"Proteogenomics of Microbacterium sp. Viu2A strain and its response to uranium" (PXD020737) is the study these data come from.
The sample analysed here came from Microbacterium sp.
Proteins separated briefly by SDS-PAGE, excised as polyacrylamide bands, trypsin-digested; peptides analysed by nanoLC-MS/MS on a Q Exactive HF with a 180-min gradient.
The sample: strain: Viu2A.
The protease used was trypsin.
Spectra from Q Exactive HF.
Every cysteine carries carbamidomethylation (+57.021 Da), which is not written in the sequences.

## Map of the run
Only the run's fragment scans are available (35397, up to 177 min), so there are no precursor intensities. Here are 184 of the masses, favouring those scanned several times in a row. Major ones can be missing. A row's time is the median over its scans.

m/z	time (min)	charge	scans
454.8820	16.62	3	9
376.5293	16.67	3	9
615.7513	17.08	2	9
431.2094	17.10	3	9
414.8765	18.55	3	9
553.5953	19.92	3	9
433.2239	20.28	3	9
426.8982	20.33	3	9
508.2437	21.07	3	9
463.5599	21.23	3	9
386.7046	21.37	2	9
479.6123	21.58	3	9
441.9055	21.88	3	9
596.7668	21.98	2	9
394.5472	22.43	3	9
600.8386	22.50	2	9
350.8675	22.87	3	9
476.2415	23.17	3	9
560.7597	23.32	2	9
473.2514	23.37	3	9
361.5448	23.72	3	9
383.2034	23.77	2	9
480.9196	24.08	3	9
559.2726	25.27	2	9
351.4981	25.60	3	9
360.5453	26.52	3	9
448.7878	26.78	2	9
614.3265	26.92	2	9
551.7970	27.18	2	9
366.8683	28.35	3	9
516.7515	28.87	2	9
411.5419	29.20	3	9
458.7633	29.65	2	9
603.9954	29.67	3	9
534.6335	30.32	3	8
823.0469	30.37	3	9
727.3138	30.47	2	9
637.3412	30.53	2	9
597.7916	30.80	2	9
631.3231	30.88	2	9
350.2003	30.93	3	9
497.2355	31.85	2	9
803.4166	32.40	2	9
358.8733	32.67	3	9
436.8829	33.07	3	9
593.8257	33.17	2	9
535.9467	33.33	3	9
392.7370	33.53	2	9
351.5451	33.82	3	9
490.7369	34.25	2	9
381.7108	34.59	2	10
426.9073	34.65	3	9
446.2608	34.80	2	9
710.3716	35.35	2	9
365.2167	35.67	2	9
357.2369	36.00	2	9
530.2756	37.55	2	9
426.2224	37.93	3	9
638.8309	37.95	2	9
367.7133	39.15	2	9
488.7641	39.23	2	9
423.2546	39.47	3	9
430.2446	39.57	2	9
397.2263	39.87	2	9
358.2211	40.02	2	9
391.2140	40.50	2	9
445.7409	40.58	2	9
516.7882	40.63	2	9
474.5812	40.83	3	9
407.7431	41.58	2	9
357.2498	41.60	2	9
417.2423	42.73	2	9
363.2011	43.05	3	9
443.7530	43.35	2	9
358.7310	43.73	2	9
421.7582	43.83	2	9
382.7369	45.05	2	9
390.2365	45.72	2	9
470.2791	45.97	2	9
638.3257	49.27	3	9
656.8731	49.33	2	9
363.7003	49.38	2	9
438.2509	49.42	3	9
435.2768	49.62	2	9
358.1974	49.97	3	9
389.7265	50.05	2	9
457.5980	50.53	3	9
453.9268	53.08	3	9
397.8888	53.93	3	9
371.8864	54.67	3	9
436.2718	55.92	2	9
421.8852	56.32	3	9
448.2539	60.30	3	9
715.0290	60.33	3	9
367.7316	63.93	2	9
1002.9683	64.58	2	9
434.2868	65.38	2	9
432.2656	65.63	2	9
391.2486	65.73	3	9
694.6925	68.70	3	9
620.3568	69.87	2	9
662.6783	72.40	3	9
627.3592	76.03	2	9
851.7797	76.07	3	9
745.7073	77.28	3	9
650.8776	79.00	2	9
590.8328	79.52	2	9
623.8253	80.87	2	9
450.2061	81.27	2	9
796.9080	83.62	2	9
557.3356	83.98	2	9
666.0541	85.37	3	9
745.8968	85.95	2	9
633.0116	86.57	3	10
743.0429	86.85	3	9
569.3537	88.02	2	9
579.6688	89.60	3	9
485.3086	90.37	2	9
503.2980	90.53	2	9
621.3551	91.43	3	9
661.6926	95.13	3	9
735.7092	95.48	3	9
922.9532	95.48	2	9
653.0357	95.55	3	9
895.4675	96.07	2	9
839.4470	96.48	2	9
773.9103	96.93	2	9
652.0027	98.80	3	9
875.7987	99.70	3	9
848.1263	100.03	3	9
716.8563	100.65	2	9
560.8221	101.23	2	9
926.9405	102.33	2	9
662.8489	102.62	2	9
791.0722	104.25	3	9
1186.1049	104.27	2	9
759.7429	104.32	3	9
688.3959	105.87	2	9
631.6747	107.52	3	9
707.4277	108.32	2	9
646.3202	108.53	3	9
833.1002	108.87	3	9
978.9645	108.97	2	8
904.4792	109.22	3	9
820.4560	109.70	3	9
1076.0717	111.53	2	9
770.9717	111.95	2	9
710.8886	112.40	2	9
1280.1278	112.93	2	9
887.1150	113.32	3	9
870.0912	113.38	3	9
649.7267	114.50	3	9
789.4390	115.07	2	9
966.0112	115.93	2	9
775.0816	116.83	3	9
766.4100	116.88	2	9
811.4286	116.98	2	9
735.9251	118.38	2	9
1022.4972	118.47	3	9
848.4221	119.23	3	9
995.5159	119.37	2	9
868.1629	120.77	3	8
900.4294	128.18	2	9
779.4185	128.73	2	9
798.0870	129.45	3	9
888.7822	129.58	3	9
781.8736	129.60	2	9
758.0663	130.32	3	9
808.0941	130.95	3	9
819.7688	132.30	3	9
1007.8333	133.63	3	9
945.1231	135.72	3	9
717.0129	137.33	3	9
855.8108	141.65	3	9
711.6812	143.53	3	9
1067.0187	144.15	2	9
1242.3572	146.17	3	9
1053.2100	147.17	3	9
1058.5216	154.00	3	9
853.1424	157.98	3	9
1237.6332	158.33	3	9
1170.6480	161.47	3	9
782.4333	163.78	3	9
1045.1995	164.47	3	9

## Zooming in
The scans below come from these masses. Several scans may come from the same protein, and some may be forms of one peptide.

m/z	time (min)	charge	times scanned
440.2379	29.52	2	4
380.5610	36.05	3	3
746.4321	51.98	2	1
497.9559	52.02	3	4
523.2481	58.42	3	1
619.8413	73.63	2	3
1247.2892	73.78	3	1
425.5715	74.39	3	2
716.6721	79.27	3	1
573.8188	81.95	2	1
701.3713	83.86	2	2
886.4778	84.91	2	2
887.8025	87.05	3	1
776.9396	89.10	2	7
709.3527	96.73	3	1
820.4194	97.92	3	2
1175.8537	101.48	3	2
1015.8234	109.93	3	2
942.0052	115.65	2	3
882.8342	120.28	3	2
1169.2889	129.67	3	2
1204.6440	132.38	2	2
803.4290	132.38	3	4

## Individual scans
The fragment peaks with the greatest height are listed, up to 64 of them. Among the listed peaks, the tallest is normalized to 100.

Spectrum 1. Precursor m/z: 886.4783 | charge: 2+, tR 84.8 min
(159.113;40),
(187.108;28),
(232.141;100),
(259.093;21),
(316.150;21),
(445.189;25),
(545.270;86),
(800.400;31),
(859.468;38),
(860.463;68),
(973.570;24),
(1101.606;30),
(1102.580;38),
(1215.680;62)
ID: SVEELLEISKVPTDGR
Certainty: very strong
Protein: Carbamoyl phosphate synthase large chain (carB, A0AAJ5VEA5, Microbacterium maritypicum)
Explained peaks:
  232.141 y(2)
  545.270 y(5)
  859.468 y(8)
  1101.606 y(10)
  187.108 b(2)
  316.150 b(3)
  445.189 b(4)
  800.400 b(7)
  159.113 a(2)
  259.093 EE internal

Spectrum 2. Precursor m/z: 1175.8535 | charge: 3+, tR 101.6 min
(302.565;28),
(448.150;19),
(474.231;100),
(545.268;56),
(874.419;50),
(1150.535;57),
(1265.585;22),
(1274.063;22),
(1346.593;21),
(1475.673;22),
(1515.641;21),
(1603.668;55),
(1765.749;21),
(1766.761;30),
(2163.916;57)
ID: TVDTCAGEFPALTPYHYSSYDFETEVAPSDR
Certainty: strong
Protein: Carbamoyl phosphate synthase large chain (carB, A0AAJ5VEA5, Microbacterium maritypicum)
Explained peaks:
  474.231 y(4)
  545.268 y(5)
  874.419 y(8)
  1150.535 y(10)
  1265.585 y(11)
  1515.641 y(13)
  1765.749 y(15)
  1346.593 y(23)(2+)
  448.150 DTCA internal
  1766.761 y(15)+i

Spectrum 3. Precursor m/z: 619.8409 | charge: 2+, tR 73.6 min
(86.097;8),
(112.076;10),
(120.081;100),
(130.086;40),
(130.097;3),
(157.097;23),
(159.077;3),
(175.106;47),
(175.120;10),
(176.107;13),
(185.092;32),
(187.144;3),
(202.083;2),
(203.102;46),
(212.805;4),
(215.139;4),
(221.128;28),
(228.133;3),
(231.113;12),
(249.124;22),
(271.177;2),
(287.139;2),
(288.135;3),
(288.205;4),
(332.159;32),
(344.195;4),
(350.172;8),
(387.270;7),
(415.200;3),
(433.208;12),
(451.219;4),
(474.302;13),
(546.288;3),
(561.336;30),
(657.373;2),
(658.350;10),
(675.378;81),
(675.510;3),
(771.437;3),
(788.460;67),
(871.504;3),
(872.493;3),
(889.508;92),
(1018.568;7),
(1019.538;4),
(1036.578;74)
ID: TTFTLNSSVLR
Certainty: very strong
Protein: Isopeptide-forming domain-containing fimbrial protein (NMQ05_00730, A0ACD4B607, Microbacterium maritypicum)
Explained peaks:
  175.120 y(1)
  288.205 y(2)
  387.270 y(3)
  474.302 y(4)
  561.336 y(5)
  675.378 y(6)
  788.460 y(7)
  889.508 y(8)
  1036.578 y(9)
  203.102 b(2)
  350.172 b(3)
  451.219 b(4)
  271.177 y(2)-17
  657.373 y(6)-18
  658.350 y(6)-17
  771.437 y(7)-17
  871.504 y(8)-18
  872.493 y(8)-17
  1018.568 y(9)-18
  1019.538 y(9)-17
  185.092 b(2)-18
  332.159 b(3)-18
  433.208 b(4)-18
  546.288 b(5)-18
  175.106 a(2)
  187.144 TL-28 internal
  202.083 NS internal
  215.139 TL internal
  221.128 TF-28 internal
  228.133 LN internal
  231.113 TF-18 internal
  249.124 TF internal
  86.097 immonium L/I
  120.081 immonium F
  176.107 a(2)+i

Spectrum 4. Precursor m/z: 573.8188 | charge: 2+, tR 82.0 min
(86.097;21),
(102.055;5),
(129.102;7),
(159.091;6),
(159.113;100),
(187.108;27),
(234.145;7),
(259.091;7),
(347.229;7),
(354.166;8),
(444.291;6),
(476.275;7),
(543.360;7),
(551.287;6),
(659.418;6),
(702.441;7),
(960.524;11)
Relative to scan 1, this peptide measures about 625.32 Da lighter. Shared peaks include scan 1's b(2). Shifted by that mass: that scan's y(8) to 234.145 (y(2) here), y(10) to 476.275 (y(4) here).
ID: SVEELLEISK
Certainty: very strong
Protein: Carbamoyl phosphate synthase large chain (carB, A0AAJ5VEA5, Microbacterium maritypicum)
Explained peaks:
  234.145 y(2)
  347.229 y(3)
  476.275 y(4)
  702.441 y(6)
  960.524 y(8)
  187.108 b(2)
  129.102 y(1)-18
  159.113 a(2)
  259.091 EE internal
  86.097 immonium L/I
  102.055 immonium E

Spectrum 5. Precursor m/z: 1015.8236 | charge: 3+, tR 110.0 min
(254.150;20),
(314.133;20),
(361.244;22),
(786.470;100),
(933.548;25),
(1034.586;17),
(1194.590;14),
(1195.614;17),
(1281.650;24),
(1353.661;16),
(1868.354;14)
ID: GLTVNSTSTPGFSPTDMASCTFPNTLTLK
Certainty: weak
Protein: a variant or close relative of Isopeptide-forming domain-containing fimbrial protein (NMQ05_00730, A0ACD4B607, Microbacterium maritypicum), if the peptide is right
Explained peaks:
  361.244 y(3)
  786.470 y(7)
  933.548 y(8)
  1034.586 y(9)
  1281.650 y(11)
  254.150 b(3)-18
  314.133 PTD internal

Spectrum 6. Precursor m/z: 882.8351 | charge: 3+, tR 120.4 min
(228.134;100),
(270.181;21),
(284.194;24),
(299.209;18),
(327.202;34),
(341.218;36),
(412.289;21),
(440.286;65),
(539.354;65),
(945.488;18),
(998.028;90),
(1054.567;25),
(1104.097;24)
ID: GVAVLVIPGDVALADIADDRAVVIER
Certainty: weak
Protein: Pyruvate dehydrogenase [ubiquinone] (poxB, A0A4Y4B5I4, Microbacterium maritypicum), if the peptide is right
Explained peaks:
  998.028 y(19)(2+)
  1054.567 y(20)(2+)
  1104.097 y(21)(2+)
  228.134 b(3)
  327.202 b(4)
  440.286 b(5)
  539.354 b(6)
  299.209 a(4)
  412.289 a(5)
  270.181 VAV internal
  284.194 AVL internal

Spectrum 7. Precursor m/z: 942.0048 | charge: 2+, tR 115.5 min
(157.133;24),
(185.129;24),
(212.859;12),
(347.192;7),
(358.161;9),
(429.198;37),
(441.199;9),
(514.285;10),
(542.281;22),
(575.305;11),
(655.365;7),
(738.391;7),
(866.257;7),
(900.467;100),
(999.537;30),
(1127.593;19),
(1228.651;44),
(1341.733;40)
ID: none found

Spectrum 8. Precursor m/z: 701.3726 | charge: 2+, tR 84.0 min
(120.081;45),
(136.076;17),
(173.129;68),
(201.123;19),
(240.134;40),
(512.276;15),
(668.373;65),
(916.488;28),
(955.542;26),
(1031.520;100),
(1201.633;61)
ID: VTGIDFTPEIGPR
Certainty: strong
Protein: UDP-glucose 4-epimerase (MLI01_29230, A0A4Y4B8C2, Microbacterium maritypicum)
Explained peaks:
  668.373 y(6)
  916.488 y(8)
  1031.520 y(9)
  201.123 b(2)
  240.134 b(3)-18
  173.129 a(2)
  120.081 immonium F

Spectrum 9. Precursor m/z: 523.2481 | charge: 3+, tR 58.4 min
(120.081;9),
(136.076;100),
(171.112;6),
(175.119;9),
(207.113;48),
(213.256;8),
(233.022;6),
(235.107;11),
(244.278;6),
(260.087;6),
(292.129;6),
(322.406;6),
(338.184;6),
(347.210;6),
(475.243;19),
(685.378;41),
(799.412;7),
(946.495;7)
ID: YAGASGDFNPIHYR
Certainty: very strong
Protein: MaoC family dehydratase N-terminal domain-containing protein (NMQ05_14415, A0ACD4B3R5, Microbacterium maritypicum)
Explained peaks:
  175.119 y(1)
  338.184 y(2)
  475.243 y(3)
  685.378 y(5)
  799.412 y(6)
  946.495 y(7)
  235.107 b(2)
  292.129 b(3)
  207.113 a(2)
  260.087 SGD internal
  120.081 immonium F
  136.076 immonium Y

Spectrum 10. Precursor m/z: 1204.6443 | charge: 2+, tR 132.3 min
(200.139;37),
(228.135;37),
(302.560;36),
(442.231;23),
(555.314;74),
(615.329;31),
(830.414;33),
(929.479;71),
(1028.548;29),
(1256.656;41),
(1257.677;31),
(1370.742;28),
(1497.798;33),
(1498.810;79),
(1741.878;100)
ID: NIVDLINEGAIDIVVNTPSGGAAR
Certainty: strong
Protein: Carbamoyl phosphate synthase large chain (carB, A0AAJ5VEA5, Microbacterium maritypicum)
Explained peaks:
  615.329 y(7)
  830.414 y(9)
  929.479 y(10)
  1028.548 y(11)
  1256.656 y(13)
  1497.798 y(16)
  228.135 b(2)
  442.231 b(4)
  555.314 b(5)
  200.139 a(2)

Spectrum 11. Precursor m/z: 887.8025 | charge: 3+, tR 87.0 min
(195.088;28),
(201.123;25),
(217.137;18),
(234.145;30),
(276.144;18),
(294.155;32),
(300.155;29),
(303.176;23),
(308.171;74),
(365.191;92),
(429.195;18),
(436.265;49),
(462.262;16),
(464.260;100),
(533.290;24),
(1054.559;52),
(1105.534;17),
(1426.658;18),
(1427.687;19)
ID: VAHGVPVTVLYVGHGDDEVAIADLSK
Certainty: strong
Protein: DUF4191 domain-containing protein (PWF71_07630, A0AAJ5VE38, Microbacterium maritypicum)
Explained peaks:
  234.145 y(2)
  533.290 y(5)
  308.171 b(3)
  365.191 b(4)
  464.260 b(5)
  436.265 a(5)
  195.088 HG internal
  201.123 VT internal
  294.155 HGV internal
  300.155 EVA internal

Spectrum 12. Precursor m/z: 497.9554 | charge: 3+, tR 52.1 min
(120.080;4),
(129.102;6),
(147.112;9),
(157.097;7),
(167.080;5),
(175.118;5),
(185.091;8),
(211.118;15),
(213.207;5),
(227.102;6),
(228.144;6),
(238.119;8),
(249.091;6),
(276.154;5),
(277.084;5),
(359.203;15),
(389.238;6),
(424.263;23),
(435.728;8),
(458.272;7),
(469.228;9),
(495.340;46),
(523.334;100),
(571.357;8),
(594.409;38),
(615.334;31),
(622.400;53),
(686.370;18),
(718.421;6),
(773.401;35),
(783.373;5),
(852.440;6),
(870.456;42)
ID: ARPVVVPSAPELEK
Certainty: very strong
Protein: Pyruvate dehydrogenase [ubiquinone] (poxB, A0A4Y4B5I4, Microbacterium maritypicum)
Explained peaks:
  147.112 y(1)
  276.154 y(2)
  389.238 y(3)
  615.334 y(5)
  686.370 y(6)
  773.401 y(7)
  870.456 y(8)
  435.728 y(8)(2+)
  228.144 b(2)
  424.263 b(4)
  523.334 b(5)
  622.400 b(6)
  129.102 y(1)-18
  852.440 y(8)-18
  211.118 b(2)-17
  495.340 a(5)
  594.409 a(6)
  157.097 PS-28 internal
  167.080 PS-18 internal
  185.091 PS internal
  227.102 PE internal
  469.228 PELE internal

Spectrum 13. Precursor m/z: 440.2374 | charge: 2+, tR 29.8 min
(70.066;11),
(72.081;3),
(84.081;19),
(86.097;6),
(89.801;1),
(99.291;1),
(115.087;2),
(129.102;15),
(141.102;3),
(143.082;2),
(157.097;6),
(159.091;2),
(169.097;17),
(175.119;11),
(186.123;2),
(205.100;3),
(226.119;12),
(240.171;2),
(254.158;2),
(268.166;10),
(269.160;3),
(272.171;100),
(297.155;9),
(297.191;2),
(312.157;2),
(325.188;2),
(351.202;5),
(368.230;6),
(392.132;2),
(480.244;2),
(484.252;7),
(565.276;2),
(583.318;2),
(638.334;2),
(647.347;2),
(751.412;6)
ID: AGPAVPDPR
Certainty: very strong
Protein: Amino acid ABC transporter permease (PWF71_05925, A0AAJ5VDF5, Microbacterium maritypicum)
Explained peaks:
  175.119 y(1)
  272.171 y(2)
  484.252 y(4)
  583.318 y(5)
  751.412 y(7)
  226.119 b(3)
  297.155 b(4)
  269.160 a(4)
  141.102 PA-28 internal
  169.097 PA internal
  268.166 PAV internal
  312.157 VPD internal
  325.188 GPAV internal
  480.244 PAVPD internal
  70.066 immonium P
  72.081 immonium V

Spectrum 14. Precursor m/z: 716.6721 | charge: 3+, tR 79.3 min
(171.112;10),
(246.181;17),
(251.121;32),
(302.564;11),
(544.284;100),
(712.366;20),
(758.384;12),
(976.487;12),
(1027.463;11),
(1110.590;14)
ID: AVGVDTGGCNIQFAVDPTNGR
Certainty: weak
Protein: Carbamoyl phosphate synthase large chain (carB, A0AAJ5VEA5, Microbacterium maritypicum), if the peptide is right
Explained peaks:
  544.284 y(5)
  758.384 y(7)
  976.487 y(9)
  171.112 b(2)
  1027.463 b(11)-17

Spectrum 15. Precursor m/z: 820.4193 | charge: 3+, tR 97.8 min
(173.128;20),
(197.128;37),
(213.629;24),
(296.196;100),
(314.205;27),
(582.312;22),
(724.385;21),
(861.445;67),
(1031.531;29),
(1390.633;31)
ID: LTVISLQQWEDDAVHAAAHQAR
Certainty: strong
Protein: Fe-S cluster assembly protein SufD (sufD, A0A4Y4B7K7, Microbacterium maritypicum)
Explained peaks:
  582.312 y(5)
  724.385 y(7)
  861.445 y(8)
  1031.531 y(10)
  1390.633 y(13)
  314.205 b(3)
  197.128 b(2)-18
  296.196 b(3)-18

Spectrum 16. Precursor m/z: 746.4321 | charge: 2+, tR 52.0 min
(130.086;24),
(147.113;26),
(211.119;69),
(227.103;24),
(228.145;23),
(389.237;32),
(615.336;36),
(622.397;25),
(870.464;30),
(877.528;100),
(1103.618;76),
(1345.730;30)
Same neutral mass as scan 12, at another charge and at about the same time. The peaks in common include scan 12's b(2), b(6), y(1), y(3), y(5) and y(8).
ID: ARPVVVPSAPELEK
Certainty: strong
Protein: Pyruvate dehydrogenase [ubiquinone] (poxB, A0A4Y4B5I4, Microbacterium maritypicum)
Explained peaks:
  147.113 y(1)
  389.237 y(3)
  615.336 y(5)
  870.464 y(8)
  228.145 b(2)
  622.397 b(6)
  877.528 b(9)
  1103.618 b(11)
  1345.730 b(13)
  130.086 y(1)-17
  211.119 b(2)-17
  227.103 PE internal

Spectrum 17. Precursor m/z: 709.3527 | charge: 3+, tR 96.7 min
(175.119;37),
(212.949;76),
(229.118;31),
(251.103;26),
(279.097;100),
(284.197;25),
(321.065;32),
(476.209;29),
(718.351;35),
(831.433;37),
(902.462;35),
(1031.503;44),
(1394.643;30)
ID: YDVELIGASFEAINKGEDR
Certainty: strong
Protein: Carbamoyl phosphate synthase large chain (carB, A0AAJ5VEA5, Microbacterium maritypicum)
Explained peaks:
  175.119 y(1)
  476.209 y(4)
  718.351 y(6)
  831.433 y(7)
  902.462 y(8)
  1031.503 y(9)
  279.097 b(2)
  251.103 a(2)
  229.118 VE internal
  284.197 LIG internal

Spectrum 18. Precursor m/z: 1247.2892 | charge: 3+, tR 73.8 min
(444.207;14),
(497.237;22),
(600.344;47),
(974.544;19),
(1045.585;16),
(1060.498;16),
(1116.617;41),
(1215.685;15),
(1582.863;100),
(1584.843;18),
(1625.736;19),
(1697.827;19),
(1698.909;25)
ID: TASTTAPAEAQHSNAPEGAHIDPAAQVAAAGFVPVQTR
Certainty: weak
Protein: Fe-S cluster assembly protein SufD (sufD, A0A4Y4B7K7, Microbacterium maritypicum), if the peptide is right
Explained peaks:
  600.344 y(5)
  974.544 y(9)
  1045.585 y(10)
  1116.617 y(11)
  1215.685 y(12)
  1582.863 y(16)
  444.207 b(5)-18
  497.237 PAEAQ internal

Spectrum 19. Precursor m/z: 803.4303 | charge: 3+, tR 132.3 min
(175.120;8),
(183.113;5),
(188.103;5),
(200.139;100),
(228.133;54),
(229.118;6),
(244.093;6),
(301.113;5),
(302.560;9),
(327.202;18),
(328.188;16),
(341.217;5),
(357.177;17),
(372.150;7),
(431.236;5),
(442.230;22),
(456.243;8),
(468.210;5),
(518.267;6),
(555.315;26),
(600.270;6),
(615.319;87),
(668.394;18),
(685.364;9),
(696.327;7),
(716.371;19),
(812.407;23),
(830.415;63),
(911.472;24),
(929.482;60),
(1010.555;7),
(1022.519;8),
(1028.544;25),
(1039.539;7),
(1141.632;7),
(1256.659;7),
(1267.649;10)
The same neutral mass as scan 10, in a different charge state and at about the same time. Shared peaks include that scan's b(2), b(4), b(5), y(7), y(9), y(10), y(11) and y(13).
ID: NIVDLINEGAIDIVVNTPSGGAAR
Certainty: very strong
Protein: Carbamoyl phosphate synthase large chain (carB, A0AAJ5VEA5, Microbacterium maritypicum)
Explained peaks:
  175.120 y(1)
  431.236 y(5)
  518.267 y(6)
  615.319 y(7)
  716.371 y(8)
  830.415 y(9)
  929.482 y(10)
  1028.544 y(11)
  1141.632 y(12)
  1256.659 y(13)
  685.364 y(14)(2+)
  228.133 b(2)
  327.202 b(3)
  442.230 b(4)
  555.315 b(5)
  668.394 b(6)
  911.472 b(8)
  1039.539 b(10)
  1267.649 b(12)
  812.407 y(9)-18
  456.243 y(10)-18(2+)
  1022.519 b(10)-17
  200.139 a(2)
  229.118 DL internal
  244.093 NE internal
  301.113 NEG internal
  328.188 IVD internal
  341.217 LIN internal
  357.177 INE internal
  372.150 NEGA internal

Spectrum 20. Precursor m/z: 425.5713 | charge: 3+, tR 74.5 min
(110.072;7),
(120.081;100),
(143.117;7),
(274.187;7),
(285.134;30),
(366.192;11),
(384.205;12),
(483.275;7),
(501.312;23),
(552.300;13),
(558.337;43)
ID: HFVVSFGGGIVR
Certainty: very strong
Protein: Fe-S cluster assembly protein SufD (sufD, A0A4Y4B7K7, Microbacterium maritypicum)
Explained peaks:
  274.187 y(2)
  501.312 y(5)
  558.337 y(6)
  285.134 b(2)
  384.205 b(3)
  483.275 b(4)
  366.192 b(3)-18
  552.300 b(5)-18
  110.072 immonium H
  120.081 immonium F

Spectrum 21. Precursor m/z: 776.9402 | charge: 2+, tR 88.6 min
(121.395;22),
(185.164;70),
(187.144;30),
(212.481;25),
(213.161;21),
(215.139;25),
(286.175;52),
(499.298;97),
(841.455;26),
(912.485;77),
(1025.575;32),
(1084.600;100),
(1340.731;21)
ID: TLALEIAVQDPAGVR
Certainty: strong
Protein: PF03932 family protein CutC (cutC, A0AAD3X4G7, Microbacterium maritypicum)
Explained peaks:
  499.298 y(5)
  841.455 y(8)
  912.485 y(9)
  1025.575 y(10)
  215.139 b(2)
  286.175 b(3)
  187.144 a(2)

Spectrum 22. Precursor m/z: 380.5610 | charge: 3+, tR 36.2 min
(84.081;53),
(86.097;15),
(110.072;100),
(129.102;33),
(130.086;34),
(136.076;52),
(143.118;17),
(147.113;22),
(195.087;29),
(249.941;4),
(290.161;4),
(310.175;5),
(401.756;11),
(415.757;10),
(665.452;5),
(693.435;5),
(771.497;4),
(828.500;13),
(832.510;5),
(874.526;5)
ID: HGLGIRPVYK
Certainty: strong
Protein: Carbamoyl phosphate synthase large chain (carB, A0AAJ5VEA5, Microbacterium maritypicum)
Explained peaks:
  147.113 y(1)
  310.175 y(2)
  832.510 y(7)
  195.087 b(2)
  415.757 b(8)(2+)
  129.102 y(1)-18
  130.086 y(1)-17
  290.161 b(3)-18
  84.081 immonium K-17
  86.097 immonium L/I
  110.072 immonium H
  136.076 immonium Y

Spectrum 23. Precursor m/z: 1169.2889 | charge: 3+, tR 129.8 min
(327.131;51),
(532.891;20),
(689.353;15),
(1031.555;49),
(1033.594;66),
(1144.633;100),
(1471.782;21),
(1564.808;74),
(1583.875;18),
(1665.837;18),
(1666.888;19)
ID: LALGYRLDEIPNDITGVTPASFEPTLDYVVVK
Certainty: weak
Protein: Carbamoyl phosphate synthase large chain (carB, A0AAJ5VEA5, Microbacterium maritypicum), if the peptide is right
Explained peaks:
  1033.594 y(9)
  1564.808 y(14)
  1031.555 b(9)
  1144.633 b(10)
  1666.888 b(15)-18
  327.131 PND internal
  689.353 PTLDYV internal

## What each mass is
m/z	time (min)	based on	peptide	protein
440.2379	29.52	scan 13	AGPAVPDPR	Amino acid ABC transporter permease (A0AAJ5VDF5)
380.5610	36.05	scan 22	HGLGIRPVYK	carB
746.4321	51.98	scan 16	ARPVVVPSAPELEK	poxB
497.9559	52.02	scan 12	ARPVVVPSAPELEK	poxB
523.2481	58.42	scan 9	YAGASGDFNPIHYR	MaoC family dehydratase N-terminal domain-containing protein (A0ACD4B3R5)
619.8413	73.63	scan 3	TTFTLNSSVLR	Isopeptide-forming domain-containing fimbrial protein (A0ACD4B607)
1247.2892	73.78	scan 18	TASTTAPAEAQHSNAPEGAHIDPAAQVAAAGFVPVQTR (uncertain)	sufD, if the peptide is right
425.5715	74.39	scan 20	HFVVSFGGGIVR	sufD
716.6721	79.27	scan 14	AVGVDTGGCNIQFAVDPTNGR (uncertain)	carB, if the peptide is right
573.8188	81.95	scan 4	SVEELLEISK	carB
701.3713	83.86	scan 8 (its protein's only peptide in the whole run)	VTGIDFTPEIGPR	UDP-glucose 4-epimerase (A0A4Y4B8C2) (rests on one peptide)
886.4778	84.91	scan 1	SVEELLEISKVPTDGR	carB
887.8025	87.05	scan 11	VAHGVPVTVLYVGHGDDEVAIADLSK	DUF4191 domain-containing protein (A0AAJ5VE38)
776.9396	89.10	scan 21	TLALEIAVQDPAGVR	cutC
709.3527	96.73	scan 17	YDVELIGASFEAINKGEDR	carB
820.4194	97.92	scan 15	LTVISLQQWEDDAVHAAAHQAR	sufD
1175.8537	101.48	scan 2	TVDTCAGEFPALTPYHYSSYDFETEVAPSDR	carB
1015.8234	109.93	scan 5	GLTVNSTSTPGFSPTDMASCTFPNTLTLK (uncertain)	a variant or close relative of Isopeptide-forming domain-containing fimbrial protein (A0ACD4B607), if the peptide is right
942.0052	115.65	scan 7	unassigned	-
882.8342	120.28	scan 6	GVAVLVIPGDVALADIADDRAVVIER (uncertain)	poxB, if the peptide is right
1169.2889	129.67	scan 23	LALGYRLDEIPNDITGVTPASFEPTLDYVVVK (uncertain)	carB, if the peptide is right
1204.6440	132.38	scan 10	NIVDLINEGAIDIVVNTPSGGAAR	carB
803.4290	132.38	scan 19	NIVDLINEGAIDIVVNTPSGGAAR	carB

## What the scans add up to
- Scans 1, 2, 4, 10, 17, 19 and 22: 6 peptides of Carbamoyl phosphate synthase large chain (carB, A0AAJ5VEA5, Microbacterium maritypicum). These scans cover residues 111-129, 416-431, 512-552 and 1018-1041 of its 1095 residues. Scans 14 and 23 may belong here too.
- Scans 15 and 20: 2 peptides of Fe-S cluster assembly protein SufD (sufD, A0A4Y4B7K7, Microbacterium maritypicum). These scans cover residues 193-214 and 223-234 of its 405 residues. Scan 18 may belong here too.